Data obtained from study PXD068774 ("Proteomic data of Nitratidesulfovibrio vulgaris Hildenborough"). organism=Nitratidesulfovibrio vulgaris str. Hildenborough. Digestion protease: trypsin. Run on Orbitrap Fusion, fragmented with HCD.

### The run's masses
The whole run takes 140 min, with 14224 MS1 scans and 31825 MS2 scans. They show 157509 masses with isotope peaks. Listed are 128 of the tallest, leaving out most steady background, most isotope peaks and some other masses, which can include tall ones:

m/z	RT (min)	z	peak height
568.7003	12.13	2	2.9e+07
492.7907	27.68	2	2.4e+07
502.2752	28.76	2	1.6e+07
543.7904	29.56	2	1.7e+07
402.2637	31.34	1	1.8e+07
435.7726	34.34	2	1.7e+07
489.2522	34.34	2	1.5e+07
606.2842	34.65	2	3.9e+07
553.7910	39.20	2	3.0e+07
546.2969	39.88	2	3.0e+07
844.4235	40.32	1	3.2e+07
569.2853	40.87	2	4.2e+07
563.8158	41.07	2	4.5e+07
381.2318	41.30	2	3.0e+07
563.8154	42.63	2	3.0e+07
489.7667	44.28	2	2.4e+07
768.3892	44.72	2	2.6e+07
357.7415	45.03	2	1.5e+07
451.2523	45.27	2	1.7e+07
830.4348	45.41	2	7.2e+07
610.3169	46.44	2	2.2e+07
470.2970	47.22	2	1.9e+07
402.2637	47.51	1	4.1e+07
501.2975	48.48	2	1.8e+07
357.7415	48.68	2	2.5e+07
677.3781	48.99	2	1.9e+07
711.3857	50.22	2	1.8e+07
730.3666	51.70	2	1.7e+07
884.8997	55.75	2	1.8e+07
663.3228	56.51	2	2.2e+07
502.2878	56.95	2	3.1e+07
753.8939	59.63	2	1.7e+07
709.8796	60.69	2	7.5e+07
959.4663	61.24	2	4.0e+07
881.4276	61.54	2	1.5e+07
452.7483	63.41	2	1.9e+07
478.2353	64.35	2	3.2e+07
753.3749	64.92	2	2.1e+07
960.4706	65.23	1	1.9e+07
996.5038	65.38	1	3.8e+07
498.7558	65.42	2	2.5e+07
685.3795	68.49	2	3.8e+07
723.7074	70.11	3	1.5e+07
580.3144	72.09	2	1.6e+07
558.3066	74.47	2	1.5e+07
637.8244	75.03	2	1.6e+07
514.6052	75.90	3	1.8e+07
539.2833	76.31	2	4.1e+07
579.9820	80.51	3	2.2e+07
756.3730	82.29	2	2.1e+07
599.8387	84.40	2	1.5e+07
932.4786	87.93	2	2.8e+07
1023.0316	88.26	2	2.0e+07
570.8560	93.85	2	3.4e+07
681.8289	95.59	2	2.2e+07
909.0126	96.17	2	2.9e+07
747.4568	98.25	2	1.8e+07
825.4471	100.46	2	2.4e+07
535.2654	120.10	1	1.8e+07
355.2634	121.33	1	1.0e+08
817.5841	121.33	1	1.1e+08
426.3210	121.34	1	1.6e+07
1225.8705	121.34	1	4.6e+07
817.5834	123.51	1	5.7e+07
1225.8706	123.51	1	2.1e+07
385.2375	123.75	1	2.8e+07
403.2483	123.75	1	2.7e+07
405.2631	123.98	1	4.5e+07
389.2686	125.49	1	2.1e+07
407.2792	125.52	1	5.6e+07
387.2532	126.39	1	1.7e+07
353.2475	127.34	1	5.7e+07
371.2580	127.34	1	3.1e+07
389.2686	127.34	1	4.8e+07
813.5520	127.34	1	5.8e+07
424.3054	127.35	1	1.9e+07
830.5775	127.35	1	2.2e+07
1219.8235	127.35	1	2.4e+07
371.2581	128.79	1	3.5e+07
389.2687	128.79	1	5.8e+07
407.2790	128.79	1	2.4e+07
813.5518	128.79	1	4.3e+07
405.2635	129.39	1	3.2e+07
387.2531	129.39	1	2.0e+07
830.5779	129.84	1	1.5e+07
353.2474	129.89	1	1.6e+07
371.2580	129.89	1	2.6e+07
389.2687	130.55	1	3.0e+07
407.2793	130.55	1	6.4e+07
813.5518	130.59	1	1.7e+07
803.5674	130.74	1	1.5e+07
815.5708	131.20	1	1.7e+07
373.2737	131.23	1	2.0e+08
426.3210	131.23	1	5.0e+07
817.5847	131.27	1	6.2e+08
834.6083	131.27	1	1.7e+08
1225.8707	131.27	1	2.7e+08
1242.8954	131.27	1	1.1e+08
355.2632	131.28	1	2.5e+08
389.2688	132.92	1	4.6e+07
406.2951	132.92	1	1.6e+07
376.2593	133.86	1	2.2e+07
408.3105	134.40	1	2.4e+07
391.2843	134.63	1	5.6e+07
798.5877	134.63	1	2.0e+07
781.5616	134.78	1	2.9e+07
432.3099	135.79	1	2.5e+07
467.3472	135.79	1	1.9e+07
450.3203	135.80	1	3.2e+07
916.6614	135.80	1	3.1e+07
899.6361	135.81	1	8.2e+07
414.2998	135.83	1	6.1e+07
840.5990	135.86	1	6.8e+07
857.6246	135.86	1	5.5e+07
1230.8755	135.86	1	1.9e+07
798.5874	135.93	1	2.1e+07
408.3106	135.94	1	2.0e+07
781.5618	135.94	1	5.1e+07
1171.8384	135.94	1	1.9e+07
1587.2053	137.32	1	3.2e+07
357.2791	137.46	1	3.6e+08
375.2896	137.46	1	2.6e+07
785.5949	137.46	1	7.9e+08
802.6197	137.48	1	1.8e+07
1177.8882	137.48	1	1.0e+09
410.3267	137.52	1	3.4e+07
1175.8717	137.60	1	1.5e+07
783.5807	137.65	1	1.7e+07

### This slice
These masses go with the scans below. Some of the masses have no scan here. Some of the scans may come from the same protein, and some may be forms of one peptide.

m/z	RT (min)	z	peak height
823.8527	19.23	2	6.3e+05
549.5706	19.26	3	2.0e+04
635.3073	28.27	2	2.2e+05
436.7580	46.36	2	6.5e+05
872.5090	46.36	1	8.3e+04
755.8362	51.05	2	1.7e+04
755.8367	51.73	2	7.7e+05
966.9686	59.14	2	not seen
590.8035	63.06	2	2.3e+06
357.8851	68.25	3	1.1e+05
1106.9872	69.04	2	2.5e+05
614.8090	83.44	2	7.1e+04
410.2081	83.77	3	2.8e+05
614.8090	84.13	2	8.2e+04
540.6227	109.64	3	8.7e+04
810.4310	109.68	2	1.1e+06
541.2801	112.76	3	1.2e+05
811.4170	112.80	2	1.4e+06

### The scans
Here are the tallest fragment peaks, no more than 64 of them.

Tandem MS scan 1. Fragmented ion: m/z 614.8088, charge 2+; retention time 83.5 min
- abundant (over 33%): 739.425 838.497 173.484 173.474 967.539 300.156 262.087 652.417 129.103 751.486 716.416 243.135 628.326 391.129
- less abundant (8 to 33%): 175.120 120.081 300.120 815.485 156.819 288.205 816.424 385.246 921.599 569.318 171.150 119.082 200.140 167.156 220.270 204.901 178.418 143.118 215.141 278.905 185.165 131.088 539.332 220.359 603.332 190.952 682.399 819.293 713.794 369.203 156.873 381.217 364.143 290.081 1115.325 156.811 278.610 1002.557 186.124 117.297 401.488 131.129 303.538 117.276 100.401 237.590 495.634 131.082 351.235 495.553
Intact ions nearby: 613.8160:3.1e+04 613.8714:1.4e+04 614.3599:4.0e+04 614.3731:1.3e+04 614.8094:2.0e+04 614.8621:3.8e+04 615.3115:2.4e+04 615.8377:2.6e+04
What each peak is: 175.120 -> y1 +R, 369.203 -> y3 +HG, 569.318 -> y5 +SL, 682.399 -> y6 +L, 739.425 -> y7 +G, 838.497 -> y8 +V, 967.539 -> y9 +E, 262.087 -> b2 +TC[Carbamidomethyl], 391.129 -> b3 +E
Plausible peptides:
1. TC[Carbamidomethyl]EVGLSLHGR (99%)
Source protein: D-lactate dehydrogenase (cytochrome) (DVU_0253, Q72FG1)

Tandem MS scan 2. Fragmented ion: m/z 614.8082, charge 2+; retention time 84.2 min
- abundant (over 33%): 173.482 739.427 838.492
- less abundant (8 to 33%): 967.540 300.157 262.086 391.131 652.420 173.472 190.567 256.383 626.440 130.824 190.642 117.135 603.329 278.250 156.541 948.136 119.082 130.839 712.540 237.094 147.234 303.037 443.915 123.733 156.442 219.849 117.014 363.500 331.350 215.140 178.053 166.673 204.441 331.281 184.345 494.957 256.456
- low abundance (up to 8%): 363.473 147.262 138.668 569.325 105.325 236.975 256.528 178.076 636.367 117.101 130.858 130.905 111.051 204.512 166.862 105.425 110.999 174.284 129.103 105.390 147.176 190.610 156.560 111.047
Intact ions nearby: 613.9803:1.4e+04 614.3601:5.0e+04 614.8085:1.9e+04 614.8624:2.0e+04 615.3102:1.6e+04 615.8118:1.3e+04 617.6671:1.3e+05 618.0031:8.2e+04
Same precursor as scan 1. Shared peaks include that scan's b2, b3, y5, y7, y8 and y9.
What each peak is: 569.325 -> y5, 739.427 -> y7 +GL, 838.492 -> y8 +V, 967.540 -> y9 +E, 262.086 -> b2 +TC[Carbamidomethyl], 391.131 -> b3 +E
Plausible peptides:
1. TC[Carbamidomethyl]EVGLSLHGR (90%)
Source protein: D-lactate dehydrogenase (cytochrome) (DVU_0253, Q72FG1)

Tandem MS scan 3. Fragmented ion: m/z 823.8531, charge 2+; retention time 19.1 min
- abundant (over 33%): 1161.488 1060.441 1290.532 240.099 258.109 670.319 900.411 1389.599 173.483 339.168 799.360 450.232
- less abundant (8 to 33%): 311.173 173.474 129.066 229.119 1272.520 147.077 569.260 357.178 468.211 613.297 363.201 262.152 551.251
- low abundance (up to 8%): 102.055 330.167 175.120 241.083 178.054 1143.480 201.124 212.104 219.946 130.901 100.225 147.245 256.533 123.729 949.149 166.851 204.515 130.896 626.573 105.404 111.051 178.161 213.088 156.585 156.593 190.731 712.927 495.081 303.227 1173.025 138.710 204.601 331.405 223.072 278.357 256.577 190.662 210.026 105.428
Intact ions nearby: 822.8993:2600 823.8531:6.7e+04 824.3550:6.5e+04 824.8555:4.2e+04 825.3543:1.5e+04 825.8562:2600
What each peak is: 175.120 -> y1 +R, 262.152 -> y2 +S, 363.201 -> y3 +T, 450.232 -> y4 +S, 613.297 -> y5 +Y, 670.319 -> y6 +G, 799.360 -> y7 +E, 900.411 -> y8 +T, 1060.441 -> y9 +C[Carbamidomethyl], 1161.488 -> y10 +T, 1290.532 -> y11 +E, 1389.599 -> y12 +V, 258.109 -> b2 +EQ, 357.178 -> b3 +V, 1143.480 -> y10-H2O, 1272.520 -> y11-H2O, 240.099 -> b2-H2O, 241.083 -> b2-NH3, 339.168 -> b3-H2O, 468.211 -> b4-H2O, 569.260 -> b5-H2O, 102.055 -> a1, 201.124 -> int. VE-CO, 229.119 -> int. VE, 330.167 -> int. VET
Plausible peptides:
1. EQVETC[Carbamidomethyl]TEGYSTSR (99%)
Source protein: D-lactate dehydrogenase (cytochrome) (DVU_0253, Q72FG1)

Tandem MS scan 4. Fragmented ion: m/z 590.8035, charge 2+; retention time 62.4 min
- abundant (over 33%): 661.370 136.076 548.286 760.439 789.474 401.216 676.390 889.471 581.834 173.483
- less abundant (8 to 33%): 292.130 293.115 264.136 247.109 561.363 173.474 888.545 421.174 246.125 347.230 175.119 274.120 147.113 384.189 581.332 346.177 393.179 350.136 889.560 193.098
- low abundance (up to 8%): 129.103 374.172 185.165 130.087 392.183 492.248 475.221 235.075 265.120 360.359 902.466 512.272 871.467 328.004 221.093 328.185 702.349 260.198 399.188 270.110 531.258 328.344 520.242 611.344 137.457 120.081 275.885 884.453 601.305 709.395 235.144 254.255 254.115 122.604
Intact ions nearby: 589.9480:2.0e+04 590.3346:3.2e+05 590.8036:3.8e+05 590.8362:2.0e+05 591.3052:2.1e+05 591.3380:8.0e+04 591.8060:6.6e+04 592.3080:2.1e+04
What each peak is: 175.119 -> y1 +R, 401.216 -> y3 +PE, 548.286 -> y4 +F, 661.370 -> y5 +L, 760.439 -> y6 +V, 292.130 -> b3 +AGY, 421.174 -> b4 +E, 520.242 -> b5 +V, 384.189 -> y3-NH3, 531.258 -> y4-NH3, 871.467 -> y7-H2O, 274.120 -> b3-H2O, 264.136 -> a3, 393.179 -> a4, 492.248 -> a5, 193.098 -> int. GY-CO, 221.093 -> int. GY, 265.120 -> int. YE-CO, 293.115 -> int. YE, 350.136 -> int. GYE, 374.172 -> int. FPE, 392.183 -> int. YEV, 120.081 -> imm F, 136.076 -> imm Y
Plausible peptides:
1. AGYEVLFPER (99%)
Source protein: D-lactate dehydrogenase (cytochrome) (DVU_0253, Q72FG1)
Apparently also in the isolation window: QYVIDTLSIK, 2+, precursor 590.33. Ions: 147.113 -> y1, 260.198 -> y2, 347.230 -> y3, 561.363 -> y5, 676.390 -> y6, 789.474 -> y7, 888.545 -> y8

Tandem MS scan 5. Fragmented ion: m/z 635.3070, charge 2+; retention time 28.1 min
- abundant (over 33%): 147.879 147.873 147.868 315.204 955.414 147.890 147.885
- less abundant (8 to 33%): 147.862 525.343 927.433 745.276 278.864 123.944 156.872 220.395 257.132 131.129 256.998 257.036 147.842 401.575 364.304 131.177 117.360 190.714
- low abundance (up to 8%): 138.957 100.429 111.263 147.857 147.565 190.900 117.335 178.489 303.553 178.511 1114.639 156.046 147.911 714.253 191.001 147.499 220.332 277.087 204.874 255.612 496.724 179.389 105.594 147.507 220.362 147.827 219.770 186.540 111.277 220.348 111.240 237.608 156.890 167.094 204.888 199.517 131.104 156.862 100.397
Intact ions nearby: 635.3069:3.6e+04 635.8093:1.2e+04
What each peak is: 315.204 -> y3 +PAK, 525.343 -> y5 +PL, 745.276 -> b6, 955.414 -> b8 +PL
Plausible peptides:
1. DDNERDPLPAK (60%)
2. another sequence or form (40%)
Source protein: D-lactate dehydrogenase (cytochrome) (DVU_0253, Q72FG1), if the peptide is right

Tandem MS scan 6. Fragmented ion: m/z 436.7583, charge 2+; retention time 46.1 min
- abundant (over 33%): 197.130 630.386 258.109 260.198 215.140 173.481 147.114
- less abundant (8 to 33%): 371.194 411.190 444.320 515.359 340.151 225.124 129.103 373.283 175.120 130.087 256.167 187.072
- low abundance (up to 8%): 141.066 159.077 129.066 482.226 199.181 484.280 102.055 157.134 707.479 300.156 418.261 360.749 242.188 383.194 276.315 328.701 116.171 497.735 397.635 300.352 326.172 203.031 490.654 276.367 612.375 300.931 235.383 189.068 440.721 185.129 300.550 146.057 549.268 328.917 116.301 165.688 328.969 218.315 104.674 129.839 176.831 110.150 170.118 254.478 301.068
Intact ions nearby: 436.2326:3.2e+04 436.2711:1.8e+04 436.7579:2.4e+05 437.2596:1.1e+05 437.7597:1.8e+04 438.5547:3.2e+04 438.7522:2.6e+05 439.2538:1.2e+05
What each peak is: 147.114 -> y1 +K, 260.198 -> y2 +L, 373.283 -> y3 +L, 444.320 -> y4 +A, 515.359 -> y5 +A, 630.386 -> y6 +D, 129.103 -> y1-H2O, 130.087 -> y1-NH3, 242.188 -> y2-H2O, 612.375 -> y6-H2O, 225.124 -> b2-H2O, 340.151 -> b3-H2O, 411.190 -> b4-H2O, 482.226 -> b5-H2O, 102.055 -> a1, 215.140 -> a2, 157.134 -> int. AL-CO, 159.077 -> int. DA-CO, 185.129 -> int. AL, 187.072 -> int. DA, 256.167 -> int. AAL, 258.109 -> int. DAA, 300.156 -> int. LDA, 371.194 -> int. LDAA
Plausible peptides:
1. ELDAALLK (99%)
Source protein: D-lactate dehydrogenase (cytochrome) (DVU_0253, Q72FG1)

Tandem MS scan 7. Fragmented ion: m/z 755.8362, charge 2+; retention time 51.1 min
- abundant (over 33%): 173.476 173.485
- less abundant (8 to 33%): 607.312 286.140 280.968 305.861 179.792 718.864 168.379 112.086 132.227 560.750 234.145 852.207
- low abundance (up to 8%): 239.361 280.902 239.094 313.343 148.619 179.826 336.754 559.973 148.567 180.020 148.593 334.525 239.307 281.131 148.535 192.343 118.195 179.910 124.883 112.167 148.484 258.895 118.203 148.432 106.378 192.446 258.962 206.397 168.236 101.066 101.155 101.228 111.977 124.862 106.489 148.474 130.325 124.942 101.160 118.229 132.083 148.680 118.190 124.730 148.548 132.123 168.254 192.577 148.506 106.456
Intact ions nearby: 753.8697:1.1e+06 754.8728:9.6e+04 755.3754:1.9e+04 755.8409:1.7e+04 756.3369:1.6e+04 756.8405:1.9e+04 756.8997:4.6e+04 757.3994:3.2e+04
What each peak is: 234.145 -> y2 +SK, 607.312 -> y5 +PFE, 286.140 -> b3 +LGD
Plausible peptides:
1. LGDLC[Carbamidomethyl]C[Carbamidomethyl]GQPFESK (90%)
Source protein: D-lactate dehydrogenase (cytochrome) (DVU_0253, Q72FG1)

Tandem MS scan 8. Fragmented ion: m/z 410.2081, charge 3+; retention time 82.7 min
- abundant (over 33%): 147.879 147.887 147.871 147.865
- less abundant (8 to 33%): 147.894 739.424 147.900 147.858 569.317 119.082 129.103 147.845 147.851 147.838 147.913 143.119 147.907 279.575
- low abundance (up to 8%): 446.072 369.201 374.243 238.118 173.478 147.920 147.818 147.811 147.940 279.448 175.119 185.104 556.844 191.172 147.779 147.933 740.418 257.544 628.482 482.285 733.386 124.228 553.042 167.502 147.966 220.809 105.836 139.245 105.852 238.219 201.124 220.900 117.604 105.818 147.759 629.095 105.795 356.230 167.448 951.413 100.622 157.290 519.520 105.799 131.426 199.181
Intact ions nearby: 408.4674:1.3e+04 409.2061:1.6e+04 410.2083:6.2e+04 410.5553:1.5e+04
Same neutral mass as scan 1, at another charge. The peaks in common include that scan's y1, y3, y5 and y7.
What each peak is: 175.119 -> y1 +R, 369.201 -> y3 +HG, 185.104 -> y3 2+, 482.285 -> y4 +L, 569.317 -> y5 +S, 739.424 -> y7 +GL
Plausible peptides:
1. TC[Carbamidomethyl]EVGLSLHGR (90%)
Source protein: D-lactate dehydrogenase (cytochrome) (DVU_0253, Q72FG1)

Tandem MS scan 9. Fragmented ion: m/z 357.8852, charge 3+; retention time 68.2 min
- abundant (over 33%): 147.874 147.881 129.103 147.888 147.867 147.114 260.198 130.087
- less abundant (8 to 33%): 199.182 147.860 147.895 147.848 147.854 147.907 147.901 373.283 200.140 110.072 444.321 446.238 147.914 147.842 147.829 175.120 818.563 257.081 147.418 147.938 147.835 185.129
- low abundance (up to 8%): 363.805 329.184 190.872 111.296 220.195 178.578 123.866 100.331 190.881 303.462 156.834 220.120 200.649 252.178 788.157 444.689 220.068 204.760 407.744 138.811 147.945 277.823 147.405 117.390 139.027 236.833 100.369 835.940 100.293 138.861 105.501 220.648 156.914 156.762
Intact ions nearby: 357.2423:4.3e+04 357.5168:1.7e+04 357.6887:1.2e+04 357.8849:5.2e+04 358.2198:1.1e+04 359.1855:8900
Relative to scan 6, this peptide measures about 199.13 Da heavier. Shared peaks include scan 6's y1, y2, y3 and y4.
What each peak is: 147.114 -> y1 +K, 260.198 -> y2 +L, 373.283 -> y3 +L, 444.321 -> y4 +A, 200.140 -> b2 +AK, 329.184 -> b3 +E, 129.103 -> y1-H2O, 130.087 -> y1-NH3
Plausible peptides:
1. AKELDAALLK (99%)
Source protein: D-lactate dehydrogenase (cytochrome) (DVU_0253, Q72FG1)

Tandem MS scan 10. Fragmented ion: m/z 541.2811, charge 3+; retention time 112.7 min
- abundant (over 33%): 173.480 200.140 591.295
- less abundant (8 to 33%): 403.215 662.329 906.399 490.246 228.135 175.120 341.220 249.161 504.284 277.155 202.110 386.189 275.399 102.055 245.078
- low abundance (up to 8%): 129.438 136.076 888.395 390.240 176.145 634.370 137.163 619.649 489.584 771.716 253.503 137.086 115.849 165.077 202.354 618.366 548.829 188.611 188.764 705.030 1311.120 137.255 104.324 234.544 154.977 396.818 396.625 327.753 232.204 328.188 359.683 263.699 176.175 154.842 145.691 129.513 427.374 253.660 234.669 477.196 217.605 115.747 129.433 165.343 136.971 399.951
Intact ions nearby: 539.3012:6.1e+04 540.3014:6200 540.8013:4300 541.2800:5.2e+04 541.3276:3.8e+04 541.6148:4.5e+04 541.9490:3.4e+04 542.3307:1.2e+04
What each peak is: 175.120 -> y1 +R, 403.215 -> y3 +PM, 202.110 -> y3 2+, 490.246 -> y4 +S, 591.295 -> y5 +T, 662.329 -> y6 +A, 906.399 -> y8 +DE, 228.135 -> b2 +NI, 341.220 -> b3 +L, 504.284 -> b4 +Y, 386.189 -> y3-NH3, 888.395 -> y8-H2O, 200.140 -> a2, 245.078 -> int. DE, 249.161 -> int. LY-CO, 277.155 -> int. LY, 328.188 -> int. LVD, 390.240 -> int. ILY, 102.055 -> imm E, 136.076 -> imm Y
Plausible peptides:
1. NILYLVDEATSPMR (99%)
Source protein: D-lactate dehydrogenase (cytochrome) (DVU_0253, Q72FG1)

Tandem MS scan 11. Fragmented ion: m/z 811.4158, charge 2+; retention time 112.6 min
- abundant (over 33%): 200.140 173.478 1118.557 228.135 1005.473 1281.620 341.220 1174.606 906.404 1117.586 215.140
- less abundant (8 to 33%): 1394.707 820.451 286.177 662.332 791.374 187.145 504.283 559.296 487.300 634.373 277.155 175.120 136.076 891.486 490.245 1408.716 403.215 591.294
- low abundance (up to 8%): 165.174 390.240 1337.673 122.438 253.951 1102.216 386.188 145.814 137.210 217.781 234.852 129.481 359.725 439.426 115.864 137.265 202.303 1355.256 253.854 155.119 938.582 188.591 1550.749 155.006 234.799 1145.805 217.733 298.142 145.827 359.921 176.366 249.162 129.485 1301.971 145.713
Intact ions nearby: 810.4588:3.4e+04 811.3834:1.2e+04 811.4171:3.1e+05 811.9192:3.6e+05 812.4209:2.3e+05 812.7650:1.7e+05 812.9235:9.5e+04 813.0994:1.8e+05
The same neutral mass as scan 10, in a different charge state and at about the same time. The peaks in common include scan 10's b3, b4, y1, y3, y4, y5, y6 and y8.
What each peak is: 175.120 -> y1 +R, 403.215 -> y3 +PM, 490.245 -> y4 +S, 591.294 -> y5 +T, 662.332 -> y6 +A, 791.374 -> y7 +E, 906.404 -> y8 +D, 1005.473 -> y9 +V, 1118.557 -> y10 +L, 1281.620 -> y11 +Y, 1394.707 -> y12 +L, 228.135 -> b2 +NI, 341.220 -> b3 +L, 504.283 -> b4 +Y, 386.188 -> y3-NH3, 200.140 -> a2, 249.162 -> int. LY-CO, 277.155 -> int. LY, 390.240 -> int. ILY, 136.076 -> imm Y
Plausible peptides:
1. NILYLVDEATSPMR (99%)
Source protein: D-lactate dehydrogenase (cytochrome) (DVU_0253, Q72FG1)

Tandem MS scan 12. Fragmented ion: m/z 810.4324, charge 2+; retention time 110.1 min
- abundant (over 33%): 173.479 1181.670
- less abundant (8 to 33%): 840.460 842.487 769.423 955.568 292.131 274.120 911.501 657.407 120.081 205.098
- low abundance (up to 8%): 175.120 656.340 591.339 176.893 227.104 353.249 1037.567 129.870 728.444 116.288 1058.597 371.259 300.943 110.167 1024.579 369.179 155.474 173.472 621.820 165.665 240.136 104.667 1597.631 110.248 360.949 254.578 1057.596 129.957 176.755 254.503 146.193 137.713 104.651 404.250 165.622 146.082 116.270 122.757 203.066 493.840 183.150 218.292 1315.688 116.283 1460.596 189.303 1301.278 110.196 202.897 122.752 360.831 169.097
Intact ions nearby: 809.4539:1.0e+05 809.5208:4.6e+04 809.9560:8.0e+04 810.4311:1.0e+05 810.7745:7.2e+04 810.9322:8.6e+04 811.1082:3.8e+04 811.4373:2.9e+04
What each peak is: 175.120 -> y1 +R, 657.407 -> y7, 728.444 -> y8 +A, 842.487 -> y9 +N, 955.568 -> y10 +L, 1181.670 -> y12 +PE, 591.339 -> y12 2+, 205.098 -> b2 +GF, 292.131 -> b3 +S, 274.120 -> b3-H2O, 120.081 -> imm F
Plausible peptides:
1. GFSFPELNAGALAGLR (99%)
Source protein: D-lactate dehydrogenase (cytochrome) (DVU_0253, Q72FG1)

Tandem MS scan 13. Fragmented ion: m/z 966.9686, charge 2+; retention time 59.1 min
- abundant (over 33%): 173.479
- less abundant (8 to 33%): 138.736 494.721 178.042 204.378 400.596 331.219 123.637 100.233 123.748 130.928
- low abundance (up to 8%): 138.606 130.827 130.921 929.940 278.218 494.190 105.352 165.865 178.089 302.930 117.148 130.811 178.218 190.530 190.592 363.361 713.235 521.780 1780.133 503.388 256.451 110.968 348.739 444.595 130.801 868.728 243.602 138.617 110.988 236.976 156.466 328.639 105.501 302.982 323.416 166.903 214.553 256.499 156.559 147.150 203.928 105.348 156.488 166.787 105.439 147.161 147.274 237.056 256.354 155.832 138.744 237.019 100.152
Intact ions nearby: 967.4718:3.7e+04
What each peak is: no ion series assigned
Plausible peptides: unknown

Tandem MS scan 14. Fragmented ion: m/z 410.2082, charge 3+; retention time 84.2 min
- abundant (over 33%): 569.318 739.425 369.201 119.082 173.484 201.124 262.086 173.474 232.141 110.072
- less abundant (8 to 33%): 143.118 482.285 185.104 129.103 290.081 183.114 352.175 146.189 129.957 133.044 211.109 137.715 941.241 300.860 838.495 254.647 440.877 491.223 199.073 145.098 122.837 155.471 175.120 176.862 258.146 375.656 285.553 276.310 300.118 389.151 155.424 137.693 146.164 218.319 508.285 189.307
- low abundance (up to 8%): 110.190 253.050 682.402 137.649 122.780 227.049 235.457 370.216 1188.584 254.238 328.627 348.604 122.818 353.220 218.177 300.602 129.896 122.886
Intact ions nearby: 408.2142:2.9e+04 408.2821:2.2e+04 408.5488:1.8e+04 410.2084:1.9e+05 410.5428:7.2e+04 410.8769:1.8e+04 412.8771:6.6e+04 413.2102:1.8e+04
The same neutral mass as scan 1, at another charge. The peaks in common include that scan's b2, y1, y3, y5, y6, y7 and y8.
What each peak is: 175.120 -> y1 +R, 232.141 -> y2 +G, 369.201 -> y3 +H, 185.104 -> y3 2+, 482.285 -> y4 +L, 569.318 -> y5 +S, 682.402 -> y6 +L, 739.425 -> y7 +G, 370.216 -> y7 2+, 838.495 -> y8 +V, 262.086 -> b2 +TC[Carbamidomethyl], 352.175 -> y3-NH3, 183.114 -> int. LS-H2O, 201.124 -> int. LS, 258.146 -> int. GLS, 290.081 -> int. C[Carbamidomethyl]E, 389.151 -> int. C[Carbamidomethyl]EV, 110.072 -> imm H, 133.044 -> imm C(cam)
Plausible peptides:
1. TC[Carbamidomethyl]EVGLSLHGR (99%)
Source protein: D-lactate dehydrogenase (cytochrome) (DVU_0253, Q72FG1)

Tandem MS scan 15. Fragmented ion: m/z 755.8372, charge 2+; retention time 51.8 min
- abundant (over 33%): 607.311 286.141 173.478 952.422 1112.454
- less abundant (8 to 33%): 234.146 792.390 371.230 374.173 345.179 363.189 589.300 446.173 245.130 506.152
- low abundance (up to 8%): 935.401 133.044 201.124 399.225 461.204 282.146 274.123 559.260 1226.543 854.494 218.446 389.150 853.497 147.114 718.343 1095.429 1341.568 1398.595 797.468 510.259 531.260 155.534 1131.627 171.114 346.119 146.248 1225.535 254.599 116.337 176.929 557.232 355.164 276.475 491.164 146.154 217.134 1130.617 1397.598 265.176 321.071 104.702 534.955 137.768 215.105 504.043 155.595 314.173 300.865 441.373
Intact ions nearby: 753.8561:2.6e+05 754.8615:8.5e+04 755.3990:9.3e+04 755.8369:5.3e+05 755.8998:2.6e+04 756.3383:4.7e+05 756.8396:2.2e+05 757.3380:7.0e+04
Same precursor as scan 7. Recurring here: that scan's b3, y2 and y5.
What each peak is: 147.114 -> y1 +K, 234.146 -> y2 +S, 363.189 -> y3 +E, 510.259 -> y4 +F, 607.311 -> y5 +P, 792.390 -> y7 +GQ, 952.422 -> y8 +C[Carbamidomethyl], 1112.454 -> y9 +C[Carbamidomethyl], 1225.535 -> y10 +L, 1397.598 -> y12 +GD, 171.114 -> b2 +LG, 286.141 -> b3 +D, 399.225 -> b4 +L, 559.260 -> b5 +C[Carbamidomethyl], 345.179 -> y3-H2O, 589.300 -> y5-H2O, 718.343 -> y6-NH3, 935.401 -> y8-NH3, 1095.429 -> y9-NH3, 371.230 -> a4, 531.260 -> a5, 217.134 -> int. PF-CO, 245.130 -> int. PF, 274.123 -> int. LC[Carbamidomethyl], 321.071 -> int. C[Carbamidomethyl]C[Carbamidomethyl], 346.119 -> int. C[Carbamidomethyl]GQ, 374.173 -> int. PFE, 389.150 -> int. DLC[Carbamidomethyl], 446.173 -> int. GDLC[Carbamidomethyl], 461.204 -> int. PFES, 506.152 -> int. C[Carbamidomethyl]C[Carbamidomethyl]GQ, 133.044 -> imm C(cam), 1226.543 -> y10 isotope, 1398.595 -> y12 isotope
Plausible peptides:
1. LGDLC[Carbamidomethyl]C[Carbamidomethyl]GQPFESK (99%)
Source protein: D-lactate dehydrogenase (cytochrome) (DVU_0253, Q72FG1)

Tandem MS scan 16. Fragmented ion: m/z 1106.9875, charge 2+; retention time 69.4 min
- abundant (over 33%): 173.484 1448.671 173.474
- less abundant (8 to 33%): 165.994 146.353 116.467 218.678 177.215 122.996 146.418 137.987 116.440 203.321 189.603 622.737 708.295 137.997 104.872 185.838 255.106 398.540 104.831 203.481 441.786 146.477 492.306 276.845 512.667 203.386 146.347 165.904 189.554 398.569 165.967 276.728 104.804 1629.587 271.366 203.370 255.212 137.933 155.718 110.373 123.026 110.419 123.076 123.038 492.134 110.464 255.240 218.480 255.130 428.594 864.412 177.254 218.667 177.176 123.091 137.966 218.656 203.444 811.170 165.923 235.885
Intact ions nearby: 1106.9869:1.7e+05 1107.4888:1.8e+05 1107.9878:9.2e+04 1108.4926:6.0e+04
What each peak is: 864.412 -> y7, 1448.671 -> y12
Plausible peptides:
1. VSNDGEYPVLC[Carbamidomethyl]DTSPC[Carbamidomethyl]LMR (60%)
2. another sequence or form (40%)
Source protein: D-lactate dehydrogenase (cytochrome) (DVU_0253, Q72FG1), if the peptide is right

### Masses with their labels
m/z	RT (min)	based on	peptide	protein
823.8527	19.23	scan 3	EQVETC[Carbamidomethyl]TEGYSTSR	D-lactate dehydrogenase (cytochrome) (Q72FG1)
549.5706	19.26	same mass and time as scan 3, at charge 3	EQVETC[Carbamidomethyl]TEGYSTSR	D-lactate dehydrogenase (cytochrome) (Q72FG1)
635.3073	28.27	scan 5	DDNERDPLPAK (uncertain)	D-lactate dehydrogenase (cytochrome) (Q72FG1), if the peptide is right
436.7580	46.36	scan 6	ELDAALLK	D-lactate dehydrogenase (cytochrome) (Q72FG1)
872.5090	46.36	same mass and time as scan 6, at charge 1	ELDAALLK	D-lactate dehydrogenase (cytochrome) (Q72FG1)
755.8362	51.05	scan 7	LGDLC[Carbamidomethyl]C[Carbamidomethyl]GQPFESK	D-lactate dehydrogenase (cytochrome) (Q72FG1)
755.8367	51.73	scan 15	LGDLC[Carbamidomethyl]C[Carbamidomethyl]GQPFESK	D-lactate dehydrogenase (cytochrome) (Q72FG1)
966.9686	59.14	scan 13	unlabelled	-
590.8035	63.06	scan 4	AGYEVLFPER	D-lactate dehydrogenase (cytochrome) (Q72FG1)
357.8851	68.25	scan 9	AKELDAALLK	D-lactate dehydrogenase (cytochrome) (Q72FG1)
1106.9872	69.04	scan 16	VSNDGEYPVLC[Carbamidomethyl]DTSPC[Carbamidomethyl]LMR (uncertain)	D-lactate dehydrogenase (cytochrome) (Q72FG1), if the peptide is right
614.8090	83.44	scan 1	TC[Carbamidomethyl]EVGLSLHGR	D-lactate dehydrogenase (cytochrome) (Q72FG1)
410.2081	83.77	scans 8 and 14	TC[Carbamidomethyl]EVGLSLHGR	D-lactate dehydrogenase (cytochrome) (Q72FG1)
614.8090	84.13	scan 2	TC[Carbamidomethyl]EVGLSLHGR	D-lactate dehydrogenase (cytochrome) (Q72FG1)
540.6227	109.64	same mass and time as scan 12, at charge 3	GFSFPELNAGALAGLR	D-lactate dehydrogenase (cytochrome) (Q72FG1)
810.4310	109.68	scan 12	GFSFPELNAGALAGLR	D-lactate dehydrogenase (cytochrome) (Q72FG1)
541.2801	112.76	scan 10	NILYLVDEATSPMR	D-lactate dehydrogenase (cytochrome) (Q72FG1)
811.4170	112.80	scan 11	NILYLVDEATSPMR	D-lactate dehydrogenase (cytochrome) (Q72FG1)

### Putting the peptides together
- Scans 1, 2, 3, 4, 6, 7, 8, 9, 10, 11, 12, 14 and 15: 8 peptides of D-lactate dehydrogenase (cytochrome) (DVU_0253, Q72FG1). These scans cover residues 744-766, 776-785, 883-923 and 928-941 of its 941 residues. Scans 5 and 16 may belong here too.